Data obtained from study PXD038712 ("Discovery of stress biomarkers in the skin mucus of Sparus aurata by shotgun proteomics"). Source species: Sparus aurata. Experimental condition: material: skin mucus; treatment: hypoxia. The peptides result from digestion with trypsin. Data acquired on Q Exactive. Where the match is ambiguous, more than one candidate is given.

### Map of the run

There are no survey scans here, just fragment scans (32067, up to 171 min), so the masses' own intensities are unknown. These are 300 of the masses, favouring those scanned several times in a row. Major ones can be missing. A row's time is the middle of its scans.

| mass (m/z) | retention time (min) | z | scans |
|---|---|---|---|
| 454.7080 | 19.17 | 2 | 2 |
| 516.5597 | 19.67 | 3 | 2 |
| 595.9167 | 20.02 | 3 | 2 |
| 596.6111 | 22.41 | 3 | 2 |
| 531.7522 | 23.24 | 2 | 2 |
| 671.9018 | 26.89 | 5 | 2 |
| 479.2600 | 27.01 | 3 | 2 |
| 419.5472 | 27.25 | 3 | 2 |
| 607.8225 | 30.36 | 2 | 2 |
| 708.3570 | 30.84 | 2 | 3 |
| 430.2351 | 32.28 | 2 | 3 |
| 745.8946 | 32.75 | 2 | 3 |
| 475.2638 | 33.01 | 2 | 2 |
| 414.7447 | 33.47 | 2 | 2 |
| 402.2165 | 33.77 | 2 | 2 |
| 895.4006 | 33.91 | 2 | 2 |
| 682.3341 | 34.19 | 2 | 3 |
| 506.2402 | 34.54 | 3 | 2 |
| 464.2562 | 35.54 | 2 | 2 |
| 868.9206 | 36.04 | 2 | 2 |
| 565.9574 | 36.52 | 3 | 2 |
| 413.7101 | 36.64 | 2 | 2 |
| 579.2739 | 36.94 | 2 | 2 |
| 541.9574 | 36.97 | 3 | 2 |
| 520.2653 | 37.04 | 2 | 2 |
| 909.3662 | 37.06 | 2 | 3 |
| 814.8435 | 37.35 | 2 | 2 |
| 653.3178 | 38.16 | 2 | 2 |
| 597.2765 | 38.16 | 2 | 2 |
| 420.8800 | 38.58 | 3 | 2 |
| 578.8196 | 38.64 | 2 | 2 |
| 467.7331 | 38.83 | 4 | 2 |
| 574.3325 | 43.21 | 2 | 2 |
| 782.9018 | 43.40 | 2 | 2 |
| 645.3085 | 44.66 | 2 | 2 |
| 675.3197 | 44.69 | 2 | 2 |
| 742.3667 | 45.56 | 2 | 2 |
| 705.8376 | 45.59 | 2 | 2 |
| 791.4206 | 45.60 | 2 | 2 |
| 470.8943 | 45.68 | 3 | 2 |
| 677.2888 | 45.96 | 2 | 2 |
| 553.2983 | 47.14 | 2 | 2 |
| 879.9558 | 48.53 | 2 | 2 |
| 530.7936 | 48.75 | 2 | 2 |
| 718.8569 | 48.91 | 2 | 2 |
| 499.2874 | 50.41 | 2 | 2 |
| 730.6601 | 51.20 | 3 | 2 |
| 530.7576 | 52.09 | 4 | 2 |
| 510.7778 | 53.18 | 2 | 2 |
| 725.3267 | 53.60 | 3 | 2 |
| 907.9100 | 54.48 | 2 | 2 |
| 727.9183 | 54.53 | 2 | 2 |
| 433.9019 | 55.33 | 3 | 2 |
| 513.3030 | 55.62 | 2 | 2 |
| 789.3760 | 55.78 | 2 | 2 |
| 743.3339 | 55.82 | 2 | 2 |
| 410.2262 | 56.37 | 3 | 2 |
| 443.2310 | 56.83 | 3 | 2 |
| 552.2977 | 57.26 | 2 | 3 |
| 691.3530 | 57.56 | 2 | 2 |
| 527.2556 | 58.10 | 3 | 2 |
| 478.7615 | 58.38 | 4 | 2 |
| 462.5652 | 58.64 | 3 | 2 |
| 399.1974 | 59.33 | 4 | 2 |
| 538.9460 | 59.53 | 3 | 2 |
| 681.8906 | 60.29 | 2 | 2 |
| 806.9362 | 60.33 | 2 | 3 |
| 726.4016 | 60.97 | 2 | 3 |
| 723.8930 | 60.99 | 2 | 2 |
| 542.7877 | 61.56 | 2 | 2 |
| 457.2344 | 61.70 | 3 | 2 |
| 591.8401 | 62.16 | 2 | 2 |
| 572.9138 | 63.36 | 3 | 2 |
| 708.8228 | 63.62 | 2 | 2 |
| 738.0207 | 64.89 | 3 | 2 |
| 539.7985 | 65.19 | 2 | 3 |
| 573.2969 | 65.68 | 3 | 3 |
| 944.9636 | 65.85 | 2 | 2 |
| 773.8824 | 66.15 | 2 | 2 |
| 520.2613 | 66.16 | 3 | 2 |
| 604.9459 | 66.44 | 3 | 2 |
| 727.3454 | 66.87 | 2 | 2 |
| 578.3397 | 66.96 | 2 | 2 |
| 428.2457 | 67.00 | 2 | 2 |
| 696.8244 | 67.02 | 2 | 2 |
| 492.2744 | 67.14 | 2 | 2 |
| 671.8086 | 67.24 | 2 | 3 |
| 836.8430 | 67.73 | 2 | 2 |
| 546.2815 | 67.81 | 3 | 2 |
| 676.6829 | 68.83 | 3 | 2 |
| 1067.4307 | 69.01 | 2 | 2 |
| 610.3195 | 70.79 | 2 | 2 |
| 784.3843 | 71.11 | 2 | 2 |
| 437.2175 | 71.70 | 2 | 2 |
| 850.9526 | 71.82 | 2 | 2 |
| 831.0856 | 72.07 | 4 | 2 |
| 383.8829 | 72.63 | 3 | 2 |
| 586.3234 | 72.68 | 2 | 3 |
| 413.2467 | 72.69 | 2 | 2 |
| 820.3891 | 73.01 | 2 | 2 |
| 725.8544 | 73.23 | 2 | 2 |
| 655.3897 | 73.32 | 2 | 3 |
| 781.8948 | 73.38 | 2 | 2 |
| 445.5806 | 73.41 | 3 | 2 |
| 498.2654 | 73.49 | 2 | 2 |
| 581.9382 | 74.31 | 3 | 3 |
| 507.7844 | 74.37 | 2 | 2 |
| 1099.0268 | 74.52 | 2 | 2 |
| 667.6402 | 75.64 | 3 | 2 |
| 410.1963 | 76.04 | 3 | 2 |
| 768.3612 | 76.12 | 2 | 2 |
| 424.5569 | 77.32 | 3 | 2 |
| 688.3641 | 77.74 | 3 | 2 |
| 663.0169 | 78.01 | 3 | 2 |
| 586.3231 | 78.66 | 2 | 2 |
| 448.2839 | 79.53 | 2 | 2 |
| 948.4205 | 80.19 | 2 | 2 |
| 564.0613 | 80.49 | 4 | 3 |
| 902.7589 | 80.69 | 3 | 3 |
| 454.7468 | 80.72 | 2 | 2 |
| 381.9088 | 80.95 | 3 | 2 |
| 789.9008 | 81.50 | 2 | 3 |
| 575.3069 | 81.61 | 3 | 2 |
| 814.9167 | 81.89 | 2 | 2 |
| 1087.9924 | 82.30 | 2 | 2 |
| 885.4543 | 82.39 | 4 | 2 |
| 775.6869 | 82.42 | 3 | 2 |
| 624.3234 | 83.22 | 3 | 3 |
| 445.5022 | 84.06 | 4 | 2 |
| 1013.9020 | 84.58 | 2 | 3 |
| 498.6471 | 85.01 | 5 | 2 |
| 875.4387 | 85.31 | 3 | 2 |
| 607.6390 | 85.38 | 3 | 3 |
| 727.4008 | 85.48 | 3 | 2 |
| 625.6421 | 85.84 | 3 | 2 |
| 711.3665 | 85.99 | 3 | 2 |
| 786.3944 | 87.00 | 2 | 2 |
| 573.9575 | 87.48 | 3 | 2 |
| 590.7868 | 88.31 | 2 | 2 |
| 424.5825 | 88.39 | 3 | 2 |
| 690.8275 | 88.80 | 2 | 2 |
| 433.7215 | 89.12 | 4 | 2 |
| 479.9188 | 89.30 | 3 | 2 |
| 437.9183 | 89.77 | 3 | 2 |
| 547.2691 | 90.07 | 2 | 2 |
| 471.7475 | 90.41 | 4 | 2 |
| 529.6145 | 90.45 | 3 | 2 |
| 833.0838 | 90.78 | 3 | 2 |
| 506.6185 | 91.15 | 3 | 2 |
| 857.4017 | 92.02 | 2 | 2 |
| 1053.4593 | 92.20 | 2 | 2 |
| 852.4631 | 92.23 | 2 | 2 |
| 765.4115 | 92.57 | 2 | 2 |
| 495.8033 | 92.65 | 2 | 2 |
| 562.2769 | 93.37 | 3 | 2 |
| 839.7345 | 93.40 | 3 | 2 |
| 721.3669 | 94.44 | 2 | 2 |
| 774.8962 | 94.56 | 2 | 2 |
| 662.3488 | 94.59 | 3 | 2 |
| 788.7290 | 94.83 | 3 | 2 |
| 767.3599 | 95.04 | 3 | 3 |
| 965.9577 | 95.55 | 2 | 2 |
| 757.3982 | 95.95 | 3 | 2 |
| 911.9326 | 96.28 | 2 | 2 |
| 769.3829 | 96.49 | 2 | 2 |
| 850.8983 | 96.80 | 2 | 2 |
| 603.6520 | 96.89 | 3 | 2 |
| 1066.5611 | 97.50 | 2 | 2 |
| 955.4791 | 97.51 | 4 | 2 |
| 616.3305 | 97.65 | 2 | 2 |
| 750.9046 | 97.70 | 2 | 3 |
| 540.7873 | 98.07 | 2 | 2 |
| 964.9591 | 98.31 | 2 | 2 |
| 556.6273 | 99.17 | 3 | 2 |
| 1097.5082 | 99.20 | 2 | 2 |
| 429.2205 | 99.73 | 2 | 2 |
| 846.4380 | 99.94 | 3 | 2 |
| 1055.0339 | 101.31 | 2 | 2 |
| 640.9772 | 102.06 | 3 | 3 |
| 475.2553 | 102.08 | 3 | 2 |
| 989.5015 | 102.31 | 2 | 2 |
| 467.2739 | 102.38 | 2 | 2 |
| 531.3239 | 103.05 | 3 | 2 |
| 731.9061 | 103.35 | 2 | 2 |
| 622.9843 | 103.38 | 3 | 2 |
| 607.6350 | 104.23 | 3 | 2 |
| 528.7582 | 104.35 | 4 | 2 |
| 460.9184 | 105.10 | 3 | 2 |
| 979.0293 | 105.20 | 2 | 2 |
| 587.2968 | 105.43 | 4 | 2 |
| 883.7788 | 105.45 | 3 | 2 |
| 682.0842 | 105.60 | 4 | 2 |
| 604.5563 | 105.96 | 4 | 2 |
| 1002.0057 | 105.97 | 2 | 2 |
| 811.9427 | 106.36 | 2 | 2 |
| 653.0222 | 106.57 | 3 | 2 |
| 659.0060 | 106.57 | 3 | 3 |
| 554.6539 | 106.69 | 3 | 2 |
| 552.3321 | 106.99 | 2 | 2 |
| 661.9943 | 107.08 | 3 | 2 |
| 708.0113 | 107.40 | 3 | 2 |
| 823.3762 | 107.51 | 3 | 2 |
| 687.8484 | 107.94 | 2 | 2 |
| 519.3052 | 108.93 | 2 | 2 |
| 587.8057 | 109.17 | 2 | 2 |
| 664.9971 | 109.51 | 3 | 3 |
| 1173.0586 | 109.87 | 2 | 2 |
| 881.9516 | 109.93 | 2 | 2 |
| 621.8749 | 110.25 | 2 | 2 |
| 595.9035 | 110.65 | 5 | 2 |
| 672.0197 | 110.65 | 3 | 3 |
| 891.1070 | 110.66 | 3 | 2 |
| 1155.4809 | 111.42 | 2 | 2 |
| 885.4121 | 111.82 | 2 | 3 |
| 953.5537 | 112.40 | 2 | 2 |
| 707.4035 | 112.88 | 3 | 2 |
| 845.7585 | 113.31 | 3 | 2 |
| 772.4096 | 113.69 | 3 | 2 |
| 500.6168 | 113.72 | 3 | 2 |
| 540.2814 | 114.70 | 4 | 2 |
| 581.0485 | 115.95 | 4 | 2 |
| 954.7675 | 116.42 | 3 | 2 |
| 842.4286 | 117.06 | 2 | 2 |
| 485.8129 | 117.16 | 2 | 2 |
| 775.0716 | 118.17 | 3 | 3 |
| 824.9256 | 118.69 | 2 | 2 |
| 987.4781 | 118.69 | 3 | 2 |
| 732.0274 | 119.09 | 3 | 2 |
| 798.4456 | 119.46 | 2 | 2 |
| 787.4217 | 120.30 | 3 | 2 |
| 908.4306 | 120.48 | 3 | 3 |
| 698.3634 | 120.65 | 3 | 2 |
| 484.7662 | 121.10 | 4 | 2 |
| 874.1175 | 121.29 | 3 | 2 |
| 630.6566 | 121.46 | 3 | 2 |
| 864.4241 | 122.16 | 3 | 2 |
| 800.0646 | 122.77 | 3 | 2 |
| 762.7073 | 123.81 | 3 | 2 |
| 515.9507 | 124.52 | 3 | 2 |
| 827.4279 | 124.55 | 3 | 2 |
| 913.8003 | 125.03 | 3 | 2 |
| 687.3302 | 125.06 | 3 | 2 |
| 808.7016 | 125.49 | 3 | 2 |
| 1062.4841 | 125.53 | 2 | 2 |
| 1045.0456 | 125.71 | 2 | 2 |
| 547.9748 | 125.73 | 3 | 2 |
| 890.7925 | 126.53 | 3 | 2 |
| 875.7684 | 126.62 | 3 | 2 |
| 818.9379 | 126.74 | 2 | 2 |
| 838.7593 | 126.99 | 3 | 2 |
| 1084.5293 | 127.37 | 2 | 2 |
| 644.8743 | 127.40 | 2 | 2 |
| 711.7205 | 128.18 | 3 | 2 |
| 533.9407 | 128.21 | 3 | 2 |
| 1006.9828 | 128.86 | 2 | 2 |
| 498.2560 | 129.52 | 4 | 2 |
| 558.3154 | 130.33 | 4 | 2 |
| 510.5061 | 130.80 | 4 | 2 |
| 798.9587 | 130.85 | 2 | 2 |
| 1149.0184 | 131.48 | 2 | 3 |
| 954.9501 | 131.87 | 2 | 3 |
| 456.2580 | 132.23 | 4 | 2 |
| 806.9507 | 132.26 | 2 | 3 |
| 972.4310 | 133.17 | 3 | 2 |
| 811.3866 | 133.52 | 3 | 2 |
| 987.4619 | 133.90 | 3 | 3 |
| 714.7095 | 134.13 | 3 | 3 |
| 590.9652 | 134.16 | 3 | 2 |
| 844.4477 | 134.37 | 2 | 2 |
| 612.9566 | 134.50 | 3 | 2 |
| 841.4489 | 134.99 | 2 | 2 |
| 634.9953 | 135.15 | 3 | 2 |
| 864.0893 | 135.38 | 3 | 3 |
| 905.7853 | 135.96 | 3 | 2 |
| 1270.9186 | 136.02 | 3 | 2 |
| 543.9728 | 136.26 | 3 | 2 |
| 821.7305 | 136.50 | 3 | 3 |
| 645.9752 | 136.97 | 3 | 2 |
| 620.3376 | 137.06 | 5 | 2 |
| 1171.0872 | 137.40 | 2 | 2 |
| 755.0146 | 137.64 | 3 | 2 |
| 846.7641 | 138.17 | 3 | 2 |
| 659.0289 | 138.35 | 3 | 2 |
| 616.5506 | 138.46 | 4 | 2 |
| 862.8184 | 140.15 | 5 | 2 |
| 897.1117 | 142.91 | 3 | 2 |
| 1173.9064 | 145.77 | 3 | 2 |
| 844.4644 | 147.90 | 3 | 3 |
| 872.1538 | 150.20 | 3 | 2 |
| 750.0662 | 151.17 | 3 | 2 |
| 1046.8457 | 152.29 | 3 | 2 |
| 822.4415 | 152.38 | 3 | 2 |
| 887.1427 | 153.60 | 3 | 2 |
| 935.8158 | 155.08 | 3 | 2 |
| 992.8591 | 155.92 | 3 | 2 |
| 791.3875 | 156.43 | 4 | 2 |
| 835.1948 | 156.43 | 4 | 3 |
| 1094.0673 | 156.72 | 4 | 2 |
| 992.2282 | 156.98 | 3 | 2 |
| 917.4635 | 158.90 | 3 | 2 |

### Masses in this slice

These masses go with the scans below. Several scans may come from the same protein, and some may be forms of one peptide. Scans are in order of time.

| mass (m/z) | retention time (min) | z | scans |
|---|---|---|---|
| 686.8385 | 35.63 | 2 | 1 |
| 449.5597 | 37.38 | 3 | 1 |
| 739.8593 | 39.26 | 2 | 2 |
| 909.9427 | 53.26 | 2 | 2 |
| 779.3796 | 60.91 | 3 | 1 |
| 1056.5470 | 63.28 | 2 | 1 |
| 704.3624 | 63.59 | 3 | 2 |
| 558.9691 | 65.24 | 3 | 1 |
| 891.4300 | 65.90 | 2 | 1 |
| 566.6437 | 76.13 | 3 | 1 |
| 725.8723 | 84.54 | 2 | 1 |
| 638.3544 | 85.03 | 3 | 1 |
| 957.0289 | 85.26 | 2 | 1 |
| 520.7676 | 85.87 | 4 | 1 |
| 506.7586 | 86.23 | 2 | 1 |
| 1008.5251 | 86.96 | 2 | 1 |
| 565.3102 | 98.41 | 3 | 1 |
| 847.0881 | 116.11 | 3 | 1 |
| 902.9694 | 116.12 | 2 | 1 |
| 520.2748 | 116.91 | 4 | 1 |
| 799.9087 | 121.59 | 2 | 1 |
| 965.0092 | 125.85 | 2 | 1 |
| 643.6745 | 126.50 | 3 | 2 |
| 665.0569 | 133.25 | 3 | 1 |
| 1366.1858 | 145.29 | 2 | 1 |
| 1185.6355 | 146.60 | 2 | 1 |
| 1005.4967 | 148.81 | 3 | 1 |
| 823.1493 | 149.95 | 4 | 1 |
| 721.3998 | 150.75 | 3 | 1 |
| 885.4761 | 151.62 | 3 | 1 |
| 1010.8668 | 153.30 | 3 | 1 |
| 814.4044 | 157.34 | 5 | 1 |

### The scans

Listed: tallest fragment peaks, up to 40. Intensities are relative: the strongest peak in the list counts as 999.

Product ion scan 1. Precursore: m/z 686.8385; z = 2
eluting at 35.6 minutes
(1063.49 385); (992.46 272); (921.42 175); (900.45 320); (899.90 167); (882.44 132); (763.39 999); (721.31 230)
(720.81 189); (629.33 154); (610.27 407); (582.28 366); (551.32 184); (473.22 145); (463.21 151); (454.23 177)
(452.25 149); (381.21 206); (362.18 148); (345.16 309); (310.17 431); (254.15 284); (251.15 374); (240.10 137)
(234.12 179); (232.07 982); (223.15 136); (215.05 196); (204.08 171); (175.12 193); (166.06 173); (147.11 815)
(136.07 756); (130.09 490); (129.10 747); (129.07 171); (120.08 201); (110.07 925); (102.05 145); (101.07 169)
Putative peptide: AC(+57.02)LQHPDVAAYK
Confidence in the match: 0.99
From: Catenin alpha-1 (ctnna1, A0A671TZE5)
What each peak is: Imm-Q (101.07), Imm-H (110.07), y1-18 (129.10), y1-17 (130.09), Imm-Y (136.07), y1 (147.11), a2 (204.08), b2 (232.07), y2 (310.17), b3 (345.16), y3 (381.21), y4 (452.25), int PDVAA (454.23), b4 (473.22), y5 (551.32), a5 (582.28), b5 (610.27), y7 (763.39), y8-18 (882.44), y8 (900.45), b8 (921.42), b9 (992.46), b10 (1063.49)

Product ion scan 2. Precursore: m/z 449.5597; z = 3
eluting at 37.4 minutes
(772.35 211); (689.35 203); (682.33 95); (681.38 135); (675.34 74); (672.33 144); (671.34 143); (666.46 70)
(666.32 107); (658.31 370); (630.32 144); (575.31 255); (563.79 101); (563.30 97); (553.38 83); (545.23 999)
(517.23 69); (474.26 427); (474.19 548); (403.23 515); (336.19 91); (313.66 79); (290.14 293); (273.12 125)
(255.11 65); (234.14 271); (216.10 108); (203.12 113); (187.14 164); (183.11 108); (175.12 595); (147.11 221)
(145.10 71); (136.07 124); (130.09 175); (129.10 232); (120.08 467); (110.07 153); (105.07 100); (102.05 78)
Putative peptide: DRSDALNTAIDR
Confidence in the match: 0.99
From: Catenin alpha-1 (ctnna1, A0A671TZE5)
What each peak is: y1 (175.12), int NT (216.10), b2-17 (255.11), b5(2+) (273.12), y2 (290.14), y3 (403.23), b4 (474.19), y4 (474.26), a5 (517.23), b5 (545.23), y5 (575.31), a6 (630.32), b6 (658.31), y6-17 (672.33), y6 (689.35), b7 (772.35)

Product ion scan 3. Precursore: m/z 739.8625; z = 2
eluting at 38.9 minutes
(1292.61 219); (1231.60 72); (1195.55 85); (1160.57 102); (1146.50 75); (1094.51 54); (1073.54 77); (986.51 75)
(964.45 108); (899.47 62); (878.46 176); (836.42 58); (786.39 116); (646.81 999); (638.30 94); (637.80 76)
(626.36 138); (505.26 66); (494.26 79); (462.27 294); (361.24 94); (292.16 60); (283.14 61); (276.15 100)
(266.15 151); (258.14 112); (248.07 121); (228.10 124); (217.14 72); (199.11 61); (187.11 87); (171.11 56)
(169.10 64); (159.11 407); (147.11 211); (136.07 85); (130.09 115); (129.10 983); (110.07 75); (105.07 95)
Putative peptide: SVPTEEARDFAEK
Confidence in the match: 0.99
From: Ras-related protein Rab-25 (RAB25, A0A671W2J7)
What each peak is: y1-18 (129.10), y1-17 (130.09), y1 (147.11), a2 (159.11), b2-18 (169.10), int PT-28 (171.11), b2 (187.11), int PT (199.11), y2-18 (258.14), b3-18 (266.15), y2 (276.15), y4 (494.26), y11-18(2+) (637.80), y11-17(2+) (638.30), y11(2+) (646.81), y7 (836.42), y9 (1094.51), y10 (1195.55), y11 (1292.61)

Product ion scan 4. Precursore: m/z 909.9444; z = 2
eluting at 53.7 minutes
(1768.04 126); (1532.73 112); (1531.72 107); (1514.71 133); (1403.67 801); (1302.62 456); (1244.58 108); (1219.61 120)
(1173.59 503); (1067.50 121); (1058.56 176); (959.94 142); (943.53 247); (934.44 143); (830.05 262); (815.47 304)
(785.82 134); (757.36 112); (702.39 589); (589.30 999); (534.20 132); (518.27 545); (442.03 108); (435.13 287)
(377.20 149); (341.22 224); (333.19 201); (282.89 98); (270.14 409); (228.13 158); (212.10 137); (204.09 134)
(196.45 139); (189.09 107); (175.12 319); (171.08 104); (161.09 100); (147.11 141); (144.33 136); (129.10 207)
Putative peptide: TSVQTEDDQLIAGQSAR
Confidence in the match: 0.99
From: Catenin alpha-1 (ctnna1, A0A671TZE5)
What each peak is: a2 (161.09), b2-18 (171.08), y1 (175.12), b2 (189.09), int VQ (228.13), b3-18 (270.14), y3 (333.19), y5 (518.27), y6 (589.30), y7 (702.39), y14-18(2+) (757.36), y8 (815.47), y9 (943.53), y10 (1058.56), y11 (1173.59), y12 (1302.62), y13 (1403.67), y14 (1531.72), y14+i (1532.73)

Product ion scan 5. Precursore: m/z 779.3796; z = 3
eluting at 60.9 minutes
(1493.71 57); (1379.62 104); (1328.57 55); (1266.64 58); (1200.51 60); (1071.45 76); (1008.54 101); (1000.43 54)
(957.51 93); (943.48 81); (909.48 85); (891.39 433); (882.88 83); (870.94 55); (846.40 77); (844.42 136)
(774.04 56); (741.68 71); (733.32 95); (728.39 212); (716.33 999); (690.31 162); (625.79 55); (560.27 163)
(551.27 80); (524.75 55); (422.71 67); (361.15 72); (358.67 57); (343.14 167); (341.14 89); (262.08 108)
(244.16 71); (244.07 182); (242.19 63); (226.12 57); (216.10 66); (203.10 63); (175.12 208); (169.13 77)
Putative peptide: IC(+57.02)ANHHITTAMELKPNAGSDR
Confidence in the match: 0.99
From: Ran-specific GTPase-activating protein (ranbp1, A0A671YKS9)
What each peak is: y1 (175.12), int TT (203.10), int AGS (216.10), int LK (242.19), y7(2+) (358.67), y8(2+) (422.71), b9(2+) (524.75), b10-18(2+) (551.27), b10(2+) (560.27), b11(2+) (625.79), b12(2+) (690.31), y7 (716.33), b6 (733.32), y20(3+) (741.68), y8 (844.42), b7 (846.40), y16(2+) (870.94), y9 (957.51), b12 (1379.62)

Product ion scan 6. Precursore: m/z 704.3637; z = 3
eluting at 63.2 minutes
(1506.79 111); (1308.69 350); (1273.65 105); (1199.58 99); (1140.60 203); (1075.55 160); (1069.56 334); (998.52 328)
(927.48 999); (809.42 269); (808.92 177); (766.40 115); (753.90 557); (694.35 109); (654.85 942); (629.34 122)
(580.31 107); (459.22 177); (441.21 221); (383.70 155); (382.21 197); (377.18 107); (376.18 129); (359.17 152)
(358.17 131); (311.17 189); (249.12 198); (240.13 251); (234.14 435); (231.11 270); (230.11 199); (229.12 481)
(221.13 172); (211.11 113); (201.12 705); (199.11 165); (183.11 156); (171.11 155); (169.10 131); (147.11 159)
Putative peptide: EVFTQPTPAAAAPPRDLDSK
Confidence in the match: 0.99
From: mitogen-activated protein kinase kinase (MAP2K6, A0A671YP90)
What each peak is: y1 (147.11), int PA (169.10), int PT-28 (171.11), int PT (199.11), a2 (201.12), b2-18 (211.11), int FT-28 (221.13), b2 (229.12), int TQ (230.11), int FT-18 (231.11), y2 (234.14), int PAA (240.13), int FT (249.12), int PAAA (311.17), b3-18 (358.17), int FTQ-18 (359.17), b3 (376.18), int FTQ (377.18), int PAAAA (382.21), b4-18 (459.22), y13(2+) (654.85), int PPRDLD (694.35), y15(2+) (753.90), y16-18(2+) (808.92), y16-17(2+) (809.42), y8 (927.48), y9 (998.52), y10 (1069.56), y11 (1140.60), y13 (1308.69), y15 (1506.79)

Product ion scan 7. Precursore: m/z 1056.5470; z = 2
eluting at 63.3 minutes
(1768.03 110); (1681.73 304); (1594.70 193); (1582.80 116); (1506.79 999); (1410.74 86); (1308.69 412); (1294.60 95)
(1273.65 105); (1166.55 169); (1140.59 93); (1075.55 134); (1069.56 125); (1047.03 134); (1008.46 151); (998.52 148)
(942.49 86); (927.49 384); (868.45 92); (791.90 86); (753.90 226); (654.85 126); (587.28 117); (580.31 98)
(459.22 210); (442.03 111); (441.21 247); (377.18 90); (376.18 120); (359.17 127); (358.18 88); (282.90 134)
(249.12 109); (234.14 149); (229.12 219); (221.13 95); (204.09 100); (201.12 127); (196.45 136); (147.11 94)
Putative peptide: EVFTQPTPAAAAPPRDLDSK via the M+1 peak
Confidence in the match: 0.99
From: mitogen-activated protein kinase kinase (MAP2K6, A0A671YP90)
What each peak is: y1 (147.11), a2 (201.12), int FT-28 (221.13), b2 (229.12), y2 (234.14), int FT (249.12), b3-18 (358.18), int FTQ-18 (359.17), b3 (376.18), int FTQ (377.18), b4-18 (459.22), b5-18 (587.28), y13(2+) (654.85), y15(2+) (753.90), y17(2+) (868.45), y8 (927.49), y9 (998.52), parent-18(2+) (1047.03), y10 (1069.56), y11 (1140.59), y13 (1308.69), y15 (1506.79)

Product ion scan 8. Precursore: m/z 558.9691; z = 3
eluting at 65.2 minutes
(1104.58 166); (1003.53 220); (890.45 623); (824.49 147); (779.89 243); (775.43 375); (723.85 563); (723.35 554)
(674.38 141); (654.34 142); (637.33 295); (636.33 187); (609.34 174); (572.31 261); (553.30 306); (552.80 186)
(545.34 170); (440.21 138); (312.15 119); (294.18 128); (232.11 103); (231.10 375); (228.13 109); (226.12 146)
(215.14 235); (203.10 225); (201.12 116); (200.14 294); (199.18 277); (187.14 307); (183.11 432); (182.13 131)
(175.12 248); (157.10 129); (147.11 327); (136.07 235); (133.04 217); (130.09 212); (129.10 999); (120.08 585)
Putative peptide: QVTELTIDTEERLK
Confidence in the match: 0.99
From: Eukaryotic translation initiation factor 4 gamma, 1a (EIF4G1, A0A671UT41)
What each peak is: y1-18 (129.10), y1-17 (130.09), y1 (147.11), a2 (200.14), b2 (228.13), b3-17 (312.15), b4-18 (440.21), y4 (545.34), y9(2+) (552.80), y10(2+) (609.34), b6-18 (654.34), y5 (674.38), y6 (775.43), y7 (890.45), y8 (1003.53), y9 (1104.58)

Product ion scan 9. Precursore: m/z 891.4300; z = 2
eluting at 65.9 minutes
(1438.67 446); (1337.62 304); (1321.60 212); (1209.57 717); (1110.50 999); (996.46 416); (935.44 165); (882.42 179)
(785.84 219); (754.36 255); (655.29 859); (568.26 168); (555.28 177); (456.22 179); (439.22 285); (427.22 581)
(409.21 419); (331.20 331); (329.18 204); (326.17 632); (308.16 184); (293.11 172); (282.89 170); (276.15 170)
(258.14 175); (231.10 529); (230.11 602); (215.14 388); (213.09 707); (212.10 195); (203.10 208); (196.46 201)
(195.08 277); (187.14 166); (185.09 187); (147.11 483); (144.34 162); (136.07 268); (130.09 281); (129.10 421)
Putative peptide: ETITQVNNQVSEYEK
Confidence in the match: 0.99
From: Rho/rac guanine nucleotide exchange factor (GEF) 18a (arhgef18a, A0A671Z001)
What each peak is: y1-18 (129.10), y1-17 (130.09), Imm-Y (136.07), y1 (147.11), int TI-28 (187.14), a2 (203.10), int TQ-18 (212.10), b2-18 (213.09), int TI (215.14), int TQ (230.11), b2 (231.10), y2-18 (258.14), y2 (276.15), int EY (293.11), b3-18 (326.17), int TQV (329.18), b4-18 (427.22), y3 (439.22), int QVNN (456.22), b5-18 (555.28), y4 (568.26), y5 (655.29), y6 (754.36), y7 (882.42), y8 (996.46), y9 (1110.50), y10 (1209.57), y11 (1337.62), y12 (1438.67)

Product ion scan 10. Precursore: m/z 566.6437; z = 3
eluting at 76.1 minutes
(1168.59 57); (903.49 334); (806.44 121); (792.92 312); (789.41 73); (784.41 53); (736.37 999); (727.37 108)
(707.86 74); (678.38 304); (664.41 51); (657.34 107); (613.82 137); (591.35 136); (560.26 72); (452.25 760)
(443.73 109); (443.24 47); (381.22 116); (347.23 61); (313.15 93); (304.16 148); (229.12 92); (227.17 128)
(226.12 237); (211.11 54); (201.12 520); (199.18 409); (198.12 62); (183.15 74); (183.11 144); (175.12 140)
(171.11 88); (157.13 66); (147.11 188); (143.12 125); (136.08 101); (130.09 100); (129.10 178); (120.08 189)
Putative peptide: ILGTSPLQIDRAEER
Confidence in the match: 0.99
From: Carbamoyl-phosphate synthase [ammonia], mitochondrial (CPS1, A0A671W8B0)
What each peak is: y1 (175.12), a2 (199.18), b2 (227.17), y2 (304.16), y10(2+) (613.82), y11(2+) (657.34), y12(2+) (707.86), y13-18(2+) (727.37), y13(2+) (736.37), y14-17(2+) (784.41), y14(2+) (792.92)
Probable co-eluting peptide: EVPQSPFSIK/2 at m/z 566.31, with y1 (147.11), b2 (229.12), y3 (347.23), y5 (591.35), y6 (678.38), y7 (806.44), y8 (903.49)

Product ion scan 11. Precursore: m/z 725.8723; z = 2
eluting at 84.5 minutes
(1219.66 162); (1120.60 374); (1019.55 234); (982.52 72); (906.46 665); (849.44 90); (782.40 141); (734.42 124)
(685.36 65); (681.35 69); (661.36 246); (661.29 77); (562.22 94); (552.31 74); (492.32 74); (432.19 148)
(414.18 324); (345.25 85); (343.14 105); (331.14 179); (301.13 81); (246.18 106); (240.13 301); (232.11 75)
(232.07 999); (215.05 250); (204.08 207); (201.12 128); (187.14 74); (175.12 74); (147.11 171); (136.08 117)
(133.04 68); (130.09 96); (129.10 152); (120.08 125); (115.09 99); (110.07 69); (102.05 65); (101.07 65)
Putative peptide: AC(+57.02)VTIGDQNFVVK
Confidence in the match: 0.99
From: mitogen-activated protein kinase kinase (MAP2K6, A0A671YP90)
What each peak is: Imm-Q (101.07), Imm-F (120.08), y1-18 (129.10), y1-17 (130.09), Imm-C(cam) (133.04), y1 (147.11), int VT (201.12), a2 (204.08), b2 (232.07), y2 (246.18), b3 (331.14), y3 (345.25), b4-18 (414.18), b4 (432.19), y4 (492.32), y6 (734.42), y7 (849.44), y8 (906.46), y9 (1019.55), y10 (1120.60), y11 (1219.66)
Probable co-eluting peptide: YHSSQSGDETTSLTEYLTR/3 at m/z 725.67, with y1 (175.12), b2 (301.13), y4 (552.31), y5 (681.35), y6 (782.40), y8 (982.52)

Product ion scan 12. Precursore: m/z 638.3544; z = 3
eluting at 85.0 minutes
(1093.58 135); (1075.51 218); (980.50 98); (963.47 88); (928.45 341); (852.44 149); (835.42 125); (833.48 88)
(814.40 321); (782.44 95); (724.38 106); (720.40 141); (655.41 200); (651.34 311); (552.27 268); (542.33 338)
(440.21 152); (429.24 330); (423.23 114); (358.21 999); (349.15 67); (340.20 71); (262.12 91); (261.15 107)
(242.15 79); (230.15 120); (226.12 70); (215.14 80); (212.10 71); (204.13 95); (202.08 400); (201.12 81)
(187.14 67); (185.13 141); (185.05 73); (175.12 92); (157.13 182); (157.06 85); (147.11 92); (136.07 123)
Putative peptide: ITKPGAVDFSNQLLAPGGK
Confidence in the match: 0.99
From: Eukaryotic translation initiation factor 4 gamma, 1a (EIF4G1, A0A671UT41)
What each peak is: y1 (147.11), a2 (187.14), y2 (204.13), int PGG (212.10), b2 (215.14), int PGA (226.12), y3 (261.15), y4-18 (340.20), int FSN (349.15), y4 (358.21), y5 (429.24), int PGAVD (440.21), y6 (542.33), y7 (655.41), b8 (782.44)

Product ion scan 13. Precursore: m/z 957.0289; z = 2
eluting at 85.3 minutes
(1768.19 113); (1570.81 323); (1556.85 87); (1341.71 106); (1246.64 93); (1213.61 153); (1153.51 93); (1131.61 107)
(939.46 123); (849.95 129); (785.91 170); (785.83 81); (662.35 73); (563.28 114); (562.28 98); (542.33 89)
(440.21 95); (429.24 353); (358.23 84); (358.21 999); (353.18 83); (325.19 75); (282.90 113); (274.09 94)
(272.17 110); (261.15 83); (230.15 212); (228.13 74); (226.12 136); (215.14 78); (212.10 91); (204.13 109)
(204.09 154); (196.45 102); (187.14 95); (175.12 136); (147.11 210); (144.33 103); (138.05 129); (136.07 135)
Same neutral mass as scan 12, in a different charge state and at about the same time. Recurring here: that scan's b2, y1, y2, y3, y4, y5 and y6.
Putative peptide: ITKPGAVDFSNQLLAPGGK
Confidence in the match: 0.99
From: Eukaryotic translation initiation factor 4 gamma, 1a (EIF4G1, A0A671UT41)
What each peak is: y1 (147.11), a2 (187.14), y2 (204.13), int PGG (212.10), b2 (215.14), int PGA (226.12), int GAV (228.13), int TK (230.15), y3 (261.15), int PGAV (325.19), y4 (358.21), y5 (429.24), int PGAVD (440.21), y6 (542.33), y16(2+) (785.91), y17(2+) (849.95), y11 (1131.61), y12 (1246.64), y16 (1570.81)

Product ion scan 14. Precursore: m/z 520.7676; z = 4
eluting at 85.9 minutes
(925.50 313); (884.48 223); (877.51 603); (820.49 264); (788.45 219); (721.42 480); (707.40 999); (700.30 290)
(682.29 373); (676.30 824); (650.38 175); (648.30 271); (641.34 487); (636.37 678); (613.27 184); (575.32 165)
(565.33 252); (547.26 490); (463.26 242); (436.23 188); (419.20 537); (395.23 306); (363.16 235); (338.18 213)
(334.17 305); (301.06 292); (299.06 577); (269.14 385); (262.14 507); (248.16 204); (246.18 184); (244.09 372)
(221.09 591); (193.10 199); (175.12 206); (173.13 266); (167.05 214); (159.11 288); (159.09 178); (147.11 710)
Putative peptide: SLHSGMSVDQIHQLTAIDK
Confidence in the match: 0.90
From: Carbamoyl-phosphate synthase [ammonia], mitochondrial (CPS1, A0A671W8B0)
What each peak is: y1 (147.11), a2 (173.13), y2 (262.14), b3 (338.18), y8(2+) (463.26), y10-17(2+) (575.32), b6 (613.27), y11(2+) (641.34), b7-18 (682.29), b7 (700.30), y7 (788.45), y8 (925.50)
Probable co-eluting peptide: RFDQEYAQYLVK/3 at m/z 520.60, with y2 (246.18), b3 (419.20), b4 (547.26), y5 (650.38), b5 (676.30), y6 (721.42), y7 (884.48)

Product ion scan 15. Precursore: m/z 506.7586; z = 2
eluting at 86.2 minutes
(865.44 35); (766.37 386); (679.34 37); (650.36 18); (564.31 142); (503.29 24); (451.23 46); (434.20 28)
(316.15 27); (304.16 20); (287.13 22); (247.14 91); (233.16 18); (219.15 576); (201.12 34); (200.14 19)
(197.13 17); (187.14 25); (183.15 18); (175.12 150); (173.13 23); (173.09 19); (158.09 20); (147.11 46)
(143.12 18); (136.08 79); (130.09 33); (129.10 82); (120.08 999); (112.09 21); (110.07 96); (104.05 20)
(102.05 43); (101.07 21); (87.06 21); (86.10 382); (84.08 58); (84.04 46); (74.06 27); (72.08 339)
Putative peptide: FVSDIFER
Confidence in the match: 0.99
From: Histone H2A (A0A671TSD9)
What each peak is: Imm-V (72.08), Imm-E-18 (84.04), Imm-L/I (86.10), Imm-E (102.05), Imm-R-17 (112.09), Imm-F (120.08), y1-17 (158.09), y1 (175.12), a2 (219.15), b2 (247.14), y2-17 (287.13), y2 (304.16), int SDI (316.15), y3-17 (434.20), y3 (451.23), y4 (564.31), y5 (679.34), y6 (766.37), y7 (865.44)

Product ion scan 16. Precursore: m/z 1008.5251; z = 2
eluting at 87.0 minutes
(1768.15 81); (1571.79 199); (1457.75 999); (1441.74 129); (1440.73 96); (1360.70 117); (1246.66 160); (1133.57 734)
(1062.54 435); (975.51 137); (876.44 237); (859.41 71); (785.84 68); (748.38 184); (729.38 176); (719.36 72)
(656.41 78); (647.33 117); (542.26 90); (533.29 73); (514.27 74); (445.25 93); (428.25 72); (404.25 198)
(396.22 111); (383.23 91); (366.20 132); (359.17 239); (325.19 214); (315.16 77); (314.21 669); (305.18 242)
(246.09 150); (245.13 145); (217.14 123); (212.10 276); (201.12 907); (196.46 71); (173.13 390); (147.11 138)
Putative peptide: TVLMNPNIASVQTNEVGTK
Confidence in the match: 0.99
From: Carbamoyl-phosphate synthase [ammonia], mitochondrial (CPS1, A0A671W8B0)
What each peak is: y1 (147.11), a2 (173.13), b2 (201.12), int NP (212.10), int LM-28 (217.14), int LM (245.13), int MN (246.09), y3 (305.18), b3 (314.21), int SVQ (315.16), int PNI (325.19), int LMN (359.17), int PNIA (396.22), y4 (404.25), b4 (445.25), y5 (533.29), b5-17 (542.26), y6 (647.33), y14(2+) (729.38), y7 (748.38), y8-17 (859.41), y8 (876.44), y9 (975.51), y10 (1062.54), y11 (1133.57), y12 (1246.66), y13 (1360.70), y14-17 (1440.73), y14-17+i (1441.74), y14 (1457.75), y15 (1571.79)

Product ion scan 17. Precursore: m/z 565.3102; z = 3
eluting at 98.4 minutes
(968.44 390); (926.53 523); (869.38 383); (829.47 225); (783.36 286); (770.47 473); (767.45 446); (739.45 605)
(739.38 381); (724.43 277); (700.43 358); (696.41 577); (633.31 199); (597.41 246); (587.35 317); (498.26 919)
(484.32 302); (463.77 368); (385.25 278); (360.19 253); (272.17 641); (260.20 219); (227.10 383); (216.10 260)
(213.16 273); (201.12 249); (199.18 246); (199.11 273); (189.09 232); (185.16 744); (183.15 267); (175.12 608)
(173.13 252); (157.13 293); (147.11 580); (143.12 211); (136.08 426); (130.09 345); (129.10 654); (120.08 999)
Putative peptide: THSAASIDVSQLVPIR
Confidence in the match: 0.90
From: Rho/rac guanine nucleotide exchange factor (GEF) 18a (arhgef18a, A0A671Z001)
What each peak is: y1 (175.12), y3 (385.25), y4 (484.32), y5 (597.41), b8 (783.36)

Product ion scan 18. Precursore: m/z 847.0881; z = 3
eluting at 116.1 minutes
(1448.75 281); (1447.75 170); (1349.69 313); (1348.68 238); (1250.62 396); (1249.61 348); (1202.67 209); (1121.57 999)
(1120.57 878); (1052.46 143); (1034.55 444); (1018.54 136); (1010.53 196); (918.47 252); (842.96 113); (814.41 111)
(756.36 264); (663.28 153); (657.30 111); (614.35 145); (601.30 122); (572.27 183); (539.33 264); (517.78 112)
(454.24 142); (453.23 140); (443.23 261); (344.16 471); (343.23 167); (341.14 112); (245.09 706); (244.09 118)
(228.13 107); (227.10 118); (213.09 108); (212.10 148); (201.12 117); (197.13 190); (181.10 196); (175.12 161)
Putative peptide: no peptide assigned

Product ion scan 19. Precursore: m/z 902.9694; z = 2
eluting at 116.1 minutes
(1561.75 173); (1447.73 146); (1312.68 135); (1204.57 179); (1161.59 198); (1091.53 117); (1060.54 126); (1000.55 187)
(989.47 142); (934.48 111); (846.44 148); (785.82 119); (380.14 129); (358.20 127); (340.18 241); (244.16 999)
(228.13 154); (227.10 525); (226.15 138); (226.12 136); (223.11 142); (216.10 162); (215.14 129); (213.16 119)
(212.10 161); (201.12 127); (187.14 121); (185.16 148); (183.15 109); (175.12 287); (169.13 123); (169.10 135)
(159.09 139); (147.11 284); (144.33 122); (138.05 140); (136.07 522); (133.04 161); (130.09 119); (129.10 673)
Putative peptide: (+42.01)-TTINTANINFKWDPK
Confidence in the match: 0.90
From: Catenin alpha-1 (ctnna1, A0A671TZE5)
What each peak is: y1-18 (129.10), y1-17 (130.09), y1 (147.11), Imm-W (159.09), y2-18 (226.15), b2-18 (227.10), y2 (244.16), b3-18 (340.18), b3 (358.20), y7 (934.48), y9 (1161.59), y12 (1447.73), b13 (1561.75)

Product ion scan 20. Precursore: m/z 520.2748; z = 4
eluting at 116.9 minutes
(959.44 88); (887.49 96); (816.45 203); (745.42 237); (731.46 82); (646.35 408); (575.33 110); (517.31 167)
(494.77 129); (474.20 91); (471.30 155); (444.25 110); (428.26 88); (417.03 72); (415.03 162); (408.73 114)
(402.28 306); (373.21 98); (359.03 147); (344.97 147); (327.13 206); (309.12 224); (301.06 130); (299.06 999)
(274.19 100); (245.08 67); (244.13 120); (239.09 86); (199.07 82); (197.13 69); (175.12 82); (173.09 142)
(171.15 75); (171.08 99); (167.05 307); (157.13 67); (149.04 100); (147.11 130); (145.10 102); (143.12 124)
Putative peptide: ESQFLKDELTAAVEDVRK
Confidence in the match: 0.90
From: Catenin alpha-1 (ctnna1, A0A671TZE5)
What each peak is: y1 (147.11), b2-18 (199.07), int TAA (244.13), b3-18 (327.13), y6(2+) (373.21), y3 (402.28), y7(2+) (408.73), y8(2+) (444.25), b4-18 (474.20), y9(2+) (494.77), y4 (517.31), y5 (646.35), y6 (745.42), y7 (816.45), y8 (887.49), b8-18 (959.44)

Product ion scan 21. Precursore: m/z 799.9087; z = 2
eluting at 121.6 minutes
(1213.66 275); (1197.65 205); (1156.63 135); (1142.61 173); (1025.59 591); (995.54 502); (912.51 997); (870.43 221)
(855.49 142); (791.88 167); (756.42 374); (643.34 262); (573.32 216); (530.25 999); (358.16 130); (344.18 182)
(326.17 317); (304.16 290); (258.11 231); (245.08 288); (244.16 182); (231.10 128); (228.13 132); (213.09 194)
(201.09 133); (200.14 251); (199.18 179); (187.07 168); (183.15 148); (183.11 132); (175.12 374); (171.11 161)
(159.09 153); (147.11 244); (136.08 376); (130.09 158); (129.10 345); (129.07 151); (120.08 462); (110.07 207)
Putative peptide: AGEQGMLGVLIPEER
Confidence in the match: 0.90
From: Long-chain specific acyl-CoA dehydrogenase, mitochondrial (ACADL, A0A671WYB1)
What each peak is: b2 (129.07), int LG (171.11), y1 (175.12), int GE (187.07), b3 (258.11), y2 (304.16), y4 (530.25), y5 (643.34), y6 (756.42), y7 (855.49), y8 (912.51), y9 (1025.59), y10 (1156.63), y11 (1213.66)

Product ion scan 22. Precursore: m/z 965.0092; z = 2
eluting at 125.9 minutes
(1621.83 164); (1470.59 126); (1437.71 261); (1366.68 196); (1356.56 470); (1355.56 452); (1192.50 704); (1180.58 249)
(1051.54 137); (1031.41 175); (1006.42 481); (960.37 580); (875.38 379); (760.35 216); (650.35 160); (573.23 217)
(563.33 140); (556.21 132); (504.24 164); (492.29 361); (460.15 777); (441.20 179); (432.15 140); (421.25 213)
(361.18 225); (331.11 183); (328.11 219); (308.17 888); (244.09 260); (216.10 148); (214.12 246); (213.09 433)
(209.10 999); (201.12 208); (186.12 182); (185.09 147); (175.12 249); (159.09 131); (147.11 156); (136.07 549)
Putative peptide: AHVLAASVETATQNFLEK
Confidence in the match: 0.99
From: Catenin alpha-1 (ctnna1, A0A671TZE5)
What each peak is: y1 (147.11), b2 (209.10), b3 (308.17), b4 (421.25), b5 (492.29), int NFLE (504.24), b6 (563.33), b7 (650.35), y9 (1051.54), y10 (1180.58), y12 (1366.68), y13 (1437.71), y15 (1621.83)

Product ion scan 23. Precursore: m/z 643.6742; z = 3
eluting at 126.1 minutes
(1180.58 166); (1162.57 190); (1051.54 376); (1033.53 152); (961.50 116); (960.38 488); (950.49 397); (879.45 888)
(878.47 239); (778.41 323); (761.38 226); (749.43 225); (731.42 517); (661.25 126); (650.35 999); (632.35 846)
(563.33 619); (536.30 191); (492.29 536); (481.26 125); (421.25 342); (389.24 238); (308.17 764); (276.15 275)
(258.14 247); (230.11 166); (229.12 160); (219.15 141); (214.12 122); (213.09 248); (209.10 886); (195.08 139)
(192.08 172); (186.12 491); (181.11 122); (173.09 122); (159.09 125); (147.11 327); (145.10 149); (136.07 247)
Same neutral mass as scan 22, in a different charge state and at about the same time. The peaks in common include scan 22's b3, b4, b5, b6, b7, y1, y9 and y10.
Putative peptide: AHVLAASVETATQNFLEK
Confidence in the match: 0.99
From: Catenin alpha-1 (ctnna1, A0A671TZE5)
What each peak is: int TA-28 (145.10), y1 (147.11), int TA (173.09), a2 (181.11), b2 (209.10), int VE (229.12), int TQ (230.11), y2-18 (258.14), y2 (276.15), b3 (308.17), y3 (389.24), b4 (421.25), b10-18(2+) (481.26), b5 (492.29), y4 (536.30), b6 (563.33), b7-18 (632.35), b7 (650.35), b8-18 (731.42), b8 (749.43), y6-17 (761.38), y6 (778.41), b9 (878.47), y7 (879.45), y8 (950.49), b10-18 (961.50), y9-18 (1033.53), y9 (1051.54), y10-18 (1162.57), y10 (1180.58)

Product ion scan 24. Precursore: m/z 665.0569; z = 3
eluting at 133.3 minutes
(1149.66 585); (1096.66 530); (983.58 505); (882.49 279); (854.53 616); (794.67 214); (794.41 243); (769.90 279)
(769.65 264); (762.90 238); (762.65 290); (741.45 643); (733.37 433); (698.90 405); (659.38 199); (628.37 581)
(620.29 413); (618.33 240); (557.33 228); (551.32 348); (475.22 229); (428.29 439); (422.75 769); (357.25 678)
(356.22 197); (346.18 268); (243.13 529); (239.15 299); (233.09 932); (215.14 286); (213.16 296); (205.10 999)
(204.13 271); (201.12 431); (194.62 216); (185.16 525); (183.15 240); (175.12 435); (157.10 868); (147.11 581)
Putative peptide: LVEVRPLINDLLTEGRR
Confidence in the match: 0.90
From: Karyopherin (importin) beta 1 (KPNB1, A0A671W3J0)
What each peak is: y1 (175.12), a2 (185.16), y3(2+) (194.62), b2 (213.16), y7(2+) (422.75), y14(3+) (551.32), y5 (618.33), parent-17(3+) (659.38), y12(2+) (698.90), y15-17(2+) (882.49), b10 (1149.66)

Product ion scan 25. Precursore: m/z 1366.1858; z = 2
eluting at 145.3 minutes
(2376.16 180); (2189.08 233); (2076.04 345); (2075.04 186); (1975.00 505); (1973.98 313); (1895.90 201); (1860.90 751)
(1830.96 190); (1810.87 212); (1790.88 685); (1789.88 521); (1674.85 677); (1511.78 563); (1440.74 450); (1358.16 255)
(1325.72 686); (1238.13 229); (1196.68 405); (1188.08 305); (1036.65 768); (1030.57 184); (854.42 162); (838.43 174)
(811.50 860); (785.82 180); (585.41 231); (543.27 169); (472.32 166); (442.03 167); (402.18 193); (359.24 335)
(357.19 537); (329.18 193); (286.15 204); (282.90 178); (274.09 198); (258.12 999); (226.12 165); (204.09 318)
Putative peptide: AWVWNTLADYADEC(+57.02)PKPELLAIR
Confidence in the match: 0.99
From: Ran-specific GTPase-activating protein (ranbp1, A0A671YKS9)
What each peak is: b2 (258.12), int WV (286.15), int NTL (329.18), b3 (357.19), y3 (359.24), int WNT (402.18), y4 (472.32), b4 (543.27), y5 (585.41), y7 (811.50), b7-17 (854.42), y9 (1036.65), y20(2+) (1188.08), y10 (1196.68), y11 (1325.72), y12 (1440.74), y13 (1511.78), y14 (1674.85), y15 (1789.88), y15+i (1790.88), y16 (1860.90), y17 (1973.98), y17+i (1975.00), y18 (2075.04), y18+i (2076.04), y19 (2189.08)

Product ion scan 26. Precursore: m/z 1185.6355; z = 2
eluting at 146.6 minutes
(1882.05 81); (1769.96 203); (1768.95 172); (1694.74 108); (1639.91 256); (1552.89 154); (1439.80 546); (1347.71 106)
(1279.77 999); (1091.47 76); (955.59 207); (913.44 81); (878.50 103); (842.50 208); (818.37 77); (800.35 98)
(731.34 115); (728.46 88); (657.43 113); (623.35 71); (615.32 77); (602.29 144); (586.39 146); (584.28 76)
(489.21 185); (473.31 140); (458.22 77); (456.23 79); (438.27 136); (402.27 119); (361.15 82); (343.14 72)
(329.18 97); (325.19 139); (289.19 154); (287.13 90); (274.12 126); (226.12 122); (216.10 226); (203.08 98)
Putative peptide: MAASQLESLC(+57.02)PQVINAALALAAK
Confidence in the match: 0.99
From: Catenin alpha-1 (ctnna1, A0A671TZE5)
What each peak is: b2 (203.08), int SQ (216.10), int PQ (226.12), b3 (274.12), int ASQ (287.13), y3 (289.19), int PQV (325.19), int SQL (329.18), b4-18 (343.14), b4 (361.15), y4 (402.27), int PQVI (438.27), int SQLE (458.22), y5 (473.31), b5 (489.21), b6-18 (584.28), y6 (586.39), b6 (602.29), int PQVINA (623.35), y7 (657.43), y8 (728.46), b7 (731.34), b8-18 (800.35), b8 (818.37), y9 (842.50), b9-18 (913.44), y10 (955.59), b10 (1091.47), y13 (1279.77), y14 (1439.80), y15 (1552.89), y16 (1639.91), y17 (1768.95), y17+i (1769.96), y18 (1882.05)

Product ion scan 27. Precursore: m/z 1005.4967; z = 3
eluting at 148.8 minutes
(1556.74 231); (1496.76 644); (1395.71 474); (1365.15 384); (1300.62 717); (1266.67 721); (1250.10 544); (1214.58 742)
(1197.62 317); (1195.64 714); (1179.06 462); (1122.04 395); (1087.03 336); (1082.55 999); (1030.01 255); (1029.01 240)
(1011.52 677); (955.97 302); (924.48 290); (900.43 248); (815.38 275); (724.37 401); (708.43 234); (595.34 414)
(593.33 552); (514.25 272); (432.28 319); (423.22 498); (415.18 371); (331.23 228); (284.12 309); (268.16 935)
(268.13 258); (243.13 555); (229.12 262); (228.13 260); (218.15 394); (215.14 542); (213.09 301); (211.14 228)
Putative peptide: ATLETAANADC(+57.02)SLMDRDLMQVIYTLAK
Confidence in the match: 0.90
From: Leucine rich pentatricopeptide repeat containing (LRPPRC, A0A671YBL8)
What each peak is: y2 (218.15), b3-18 (268.16), y3 (331.23), y4 (432.28), y5 (595.34), y6 (708.43), y17(2+) (1029.01), y19(2+) (1122.04), y20(2+) (1179.06), y21(2+) (1214.58), y22(2+) (1250.10), y23(2+) (1300.62), y24(2+) (1365.15)

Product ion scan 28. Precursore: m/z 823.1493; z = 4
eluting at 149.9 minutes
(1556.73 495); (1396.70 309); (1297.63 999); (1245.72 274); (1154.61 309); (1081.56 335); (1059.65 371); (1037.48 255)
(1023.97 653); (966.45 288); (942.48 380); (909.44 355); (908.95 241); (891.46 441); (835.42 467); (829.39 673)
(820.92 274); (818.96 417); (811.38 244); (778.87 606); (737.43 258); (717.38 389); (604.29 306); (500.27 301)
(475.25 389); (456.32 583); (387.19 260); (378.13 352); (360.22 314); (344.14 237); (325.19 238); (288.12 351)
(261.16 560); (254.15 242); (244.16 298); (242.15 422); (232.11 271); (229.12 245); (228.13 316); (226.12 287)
Putative peptide: VLTDAVDDITSIDDFLC(+57.02)VSENHILEDVNK
Confidence in the match: 0.99
From: Catenin alpha-1 (ctnna1, A0A671TZE5)
What each peak is: int DI (229.12), y2 (261.16), int TDA (288.12), int DDI (344.14), y3 (360.22), int DDF (378.13), int TDAV (387.19), y4 (475.25), b5 (500.27), y5 (604.29), y6 (717.38), y13(2+) (778.87), b8-18 (811.38), b8 (829.39), y14(2+) (835.42), y15(2+) (908.95), b9 (942.48), y16(2+) (966.45), y17(2+) (1023.97), y9 (1081.56), y11 (1297.63), y12 (1396.70), y13 (1556.73)

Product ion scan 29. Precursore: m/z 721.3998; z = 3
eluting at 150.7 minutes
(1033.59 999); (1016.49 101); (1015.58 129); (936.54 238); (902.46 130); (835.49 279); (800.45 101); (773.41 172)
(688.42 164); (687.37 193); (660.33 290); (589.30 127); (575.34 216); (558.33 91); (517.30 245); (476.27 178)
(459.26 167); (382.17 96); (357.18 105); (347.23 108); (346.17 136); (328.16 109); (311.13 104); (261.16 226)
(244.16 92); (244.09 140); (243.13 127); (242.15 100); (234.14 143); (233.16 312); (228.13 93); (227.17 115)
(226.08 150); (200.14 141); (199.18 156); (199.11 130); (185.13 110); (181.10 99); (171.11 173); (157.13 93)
Putative peptide: FLEQAAIENLPTFLVELSK
Confidence in the match: 0.99
From: Karyopherin (importin) beta 1 (KPNB1, A0A671W3J0)
What each peak is: int AI-28 (157.13), int PT-28 (171.11), int PT-18 (181.10), int AI (185.13), int PT (199.11), int NL-28 (200.14), int EN-18 (226.08), int NL (228.13), a2 (233.16), y2 (234.14), int LE (243.13), int EN (244.09), b2 (261.16), int PTF-18 (328.16), int PTF (346.17), y3 (347.23), int IEN (357.18), int LPTF (459.26), y4 (476.27), y9(2+) (517.30), int PTFLV (558.33), y5 (575.34), b5 (589.30), b6 (660.33), int PTFLVE (687.37), y6 (688.42), b7 (773.41), y7 (835.49), b8 (902.46), y8 (936.54), y9-18 (1015.58), b9 (1016.49), y9 (1033.59)

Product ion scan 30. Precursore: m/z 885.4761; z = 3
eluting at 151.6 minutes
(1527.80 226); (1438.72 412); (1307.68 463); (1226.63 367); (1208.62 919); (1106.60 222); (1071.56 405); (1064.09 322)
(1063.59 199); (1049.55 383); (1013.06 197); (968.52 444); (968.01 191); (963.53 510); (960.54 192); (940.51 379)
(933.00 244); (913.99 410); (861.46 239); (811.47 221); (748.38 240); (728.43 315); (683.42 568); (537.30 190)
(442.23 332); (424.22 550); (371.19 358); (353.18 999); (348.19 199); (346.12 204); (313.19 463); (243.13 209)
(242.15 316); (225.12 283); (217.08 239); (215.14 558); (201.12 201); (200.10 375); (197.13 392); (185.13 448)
Putative peptide: ELQALYALQALMVHMEQPANLLR via the M+2 peak
Confidence in the match: 0.99
From: Eukaryotic translation initiation factor 4 gamma, 1a (EIF4G1, A0A671UT41)
What each peak is: int AL (185.13), int QA (200.10), a2 (215.14), b2-18 (225.12), int LQ (242.15), b2 (243.13), int LQA (313.19), int ALY (348.19), b3-18 (353.18), b3 (371.19), b4-18 (424.22), b4 (442.23), b5-18 (537.30), y6 (683.42), y7 (811.47), y8 (940.51), y17(2+) (968.01), y17(2+)+i (968.52), y18(2+) (1049.55), y9 (1071.56), y10 (1208.62), y11 (1307.68), y12 (1438.72)

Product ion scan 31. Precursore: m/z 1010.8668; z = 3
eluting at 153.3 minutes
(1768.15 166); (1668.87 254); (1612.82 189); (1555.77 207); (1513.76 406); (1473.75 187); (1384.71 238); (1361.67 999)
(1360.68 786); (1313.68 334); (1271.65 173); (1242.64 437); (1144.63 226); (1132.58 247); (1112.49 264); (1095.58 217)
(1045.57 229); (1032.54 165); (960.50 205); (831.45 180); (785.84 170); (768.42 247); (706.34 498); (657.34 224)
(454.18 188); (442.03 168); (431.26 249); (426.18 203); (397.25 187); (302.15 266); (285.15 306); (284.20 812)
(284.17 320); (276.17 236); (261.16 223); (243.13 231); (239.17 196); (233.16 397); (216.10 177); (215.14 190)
Putative peptide: GLLFLETSALASTNVEAAFNNVLEEIHK
Confidence in the match: 0.90
From: Ras-related protein Rab-25 (RAB25, A0A671W2J7)
What each peak is: y2 (284.17), b3 (284.20), y3 (397.25), b4 (431.26), y11(2+) (657.34), y6 (768.42), y9 (1095.58), y10 (1242.64), y11 (1313.68), y12 (1384.71), y13 (1513.76), y14 (1612.82)

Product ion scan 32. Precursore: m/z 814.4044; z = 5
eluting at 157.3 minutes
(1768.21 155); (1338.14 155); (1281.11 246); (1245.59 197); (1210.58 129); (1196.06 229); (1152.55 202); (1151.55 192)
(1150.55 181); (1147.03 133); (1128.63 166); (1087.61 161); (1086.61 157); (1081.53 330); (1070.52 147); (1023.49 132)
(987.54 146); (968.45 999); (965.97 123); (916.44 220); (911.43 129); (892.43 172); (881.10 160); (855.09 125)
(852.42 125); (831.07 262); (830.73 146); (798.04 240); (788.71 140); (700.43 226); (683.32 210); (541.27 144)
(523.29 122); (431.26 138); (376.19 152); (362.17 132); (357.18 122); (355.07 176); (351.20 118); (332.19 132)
Putative peptide: VEFILSFIHHIAEDEDHSDGVVANAAGLIGDLC(+57.02)TAFGK
Confidence in the match: 0.90
From: Karyopherin (importin) beta 1 (KPNB1, A0A671W3J0)
What each peak is: y3 (351.20), b3 (376.19), y5 (523.29), y10(2+) (541.27), y6 (683.32), b22(3+) (830.73), b22(3+)+i (831.07), b24(3+) (892.43), y8 (911.43), y20-18(2+) (965.97), y9 (968.45), y10 (1081.53), b9 (1086.61), b9+i (1087.61), b21(2+) (1196.06), b22(2+) (1245.59), b23(2+) (1281.11), b24(2+) (1338.14)

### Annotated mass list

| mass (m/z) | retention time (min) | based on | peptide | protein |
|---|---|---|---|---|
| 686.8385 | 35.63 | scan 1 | AC(+57.02)LQHPDVAAYK | ctnna1 |
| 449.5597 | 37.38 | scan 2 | DRSDALNTAIDR | ctnna1 |
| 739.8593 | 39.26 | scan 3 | SVPTEEARDFAEK | RAB25 |
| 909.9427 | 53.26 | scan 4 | TSVQTEDDQLIAGQSAR | ctnna1 |
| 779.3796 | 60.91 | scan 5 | IC(+57.02)ANHHITTAMELKPNAGSDR | ranbp1 |
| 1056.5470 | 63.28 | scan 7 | EVFTQPTPAAAAPPRDLDSK via the M+1 peak | MAP2K6 |
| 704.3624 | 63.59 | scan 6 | EVFTQPTPAAAAPPRDLDSK | MAP2K6 |
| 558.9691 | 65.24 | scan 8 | QVTELTIDTEERLK | EIF4G1 |
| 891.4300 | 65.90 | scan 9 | ETITQVNNQVSEYEK | arhgef18a |
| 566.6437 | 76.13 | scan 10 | ILGTSPLQIDRAEER | CPS1 |
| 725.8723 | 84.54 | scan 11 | AC(+57.02)VTIGDQNFVVK | MAP2K6 |
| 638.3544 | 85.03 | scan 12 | ITKPGAVDFSNQLLAPGGK | EIF4G1 |
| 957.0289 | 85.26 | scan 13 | ITKPGAVDFSNQLLAPGGK | EIF4G1 |
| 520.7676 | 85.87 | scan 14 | SLHSGMSVDQIHQLTAIDK | CPS1 |
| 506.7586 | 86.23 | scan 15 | FVSDIFER | Histone H2A (A0A671TSD9) |
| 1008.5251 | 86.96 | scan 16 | TVLMNPNIASVQTNEVGTK | CPS1 |
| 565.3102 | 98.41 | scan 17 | THSAASIDVSQLVPIR | arhgef18a |
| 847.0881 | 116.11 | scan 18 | unlabelled | - |
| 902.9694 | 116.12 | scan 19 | (+42.01)-TTINTANINFKWDPK | ctnna1 |
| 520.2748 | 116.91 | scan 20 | ESQFLKDELTAAVEDVRK | ctnna1 |
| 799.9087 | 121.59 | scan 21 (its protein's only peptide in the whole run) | AGEQGMLGVLIPEER | ACADL (rests on one peptide) |
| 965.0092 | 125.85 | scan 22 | AHVLAASVETATQNFLEK | ctnna1 |
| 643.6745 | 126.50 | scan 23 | AHVLAASVETATQNFLEK | ctnna1 |
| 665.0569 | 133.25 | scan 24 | LVEVRPLINDLLTEGRR | KPNB1 |
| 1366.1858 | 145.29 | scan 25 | AWVWNTLADYADEC(+57.02)PKPELLAIR | ranbp1 |
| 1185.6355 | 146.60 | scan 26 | MAASQLESLC(+57.02)PQVINAALALAAK | ctnna1 |
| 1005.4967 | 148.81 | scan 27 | ATLETAANADC(+57.02)SLMDRDLMQVIYTLAK | LRPPRC |
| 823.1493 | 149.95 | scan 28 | VLTDAVDDITSIDDFLC(+57.02)VSENHILEDVNK | ctnna1 |
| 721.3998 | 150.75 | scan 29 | FLEQAAIENLPTFLVELSK | KPNB1 |
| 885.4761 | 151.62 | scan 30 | ELQALYALQALMVHMEQPANLLR via the M+2 peak | EIF4G1 |
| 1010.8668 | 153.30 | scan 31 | GLLFLETSALASTNVEAAFNNVLEEIHK | RAB25 |
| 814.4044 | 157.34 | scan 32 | VEFILSFIHHIAEDEDHSDGVVANAAGLIGDLC(+57.02)TAFGK | KPNB1 |

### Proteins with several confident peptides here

- Scans 1, 2, 4, 19, 20, 22, 23, 26 and 28: 8 peptides of Catenin alpha-1 (ctnna1, A0A671TZE5). These scans cover residues 70-84, 126-143, 150-167, 295-306, 427-438, 520-542, 565-593 and 722-738 of its 975 residues.
- Scans 3 and 31: 2 peptides of Ras-related protein Rab-25 (RAB25, A0A671W2J7). These scans cover residues 132-144 and 146-173 of its 208 residues.
- Scans 5 and 25: 2 peptides of Ran-specific GTPase-activating protein (ranbp1, A0A671YKS9). These scans cover residues 94-137 of its 213 residues.
- Scans 6, 7 and 11: 2 peptides of mitogen-activated protein kinase kinase (MAP2K6, A0A671YP90). These scans cover residues 19-51 of its 336 residues.
- Scans 8, 12, 13 and 30: 3 peptides of Eukaryotic translation initiation factor 4 gamma, 1a (EIF4G1, A0A671UT41). These scans cover residues 910-923, 1219-1237 and 1713-1735 of its 1791 residues.
- Scans 9 and 17: 2 peptides of Rho/rac guanine nucleotide exchange factor (GEF) 18a (arhgef18a, A0A671Z001). These scans cover residues 392-406 and 1012-1027 of its 1101 residues.
- Scans 10, 14 and 16: 3 peptides of Carbamoyl-phosphate synthase [ammonia], mitochondrial (CPS1, A0A671W8B0). These scans cover residues 460-478, 890-908 and 1108-1122 of its 1538 residues.
- Scans 24, 29 and 32: 3 peptides of Karyopherin (importin) beta 1 (KPNB1, A0A671W3J0). These scans cover residues 24-42, 794-831 and 836-852 of its 876 residues.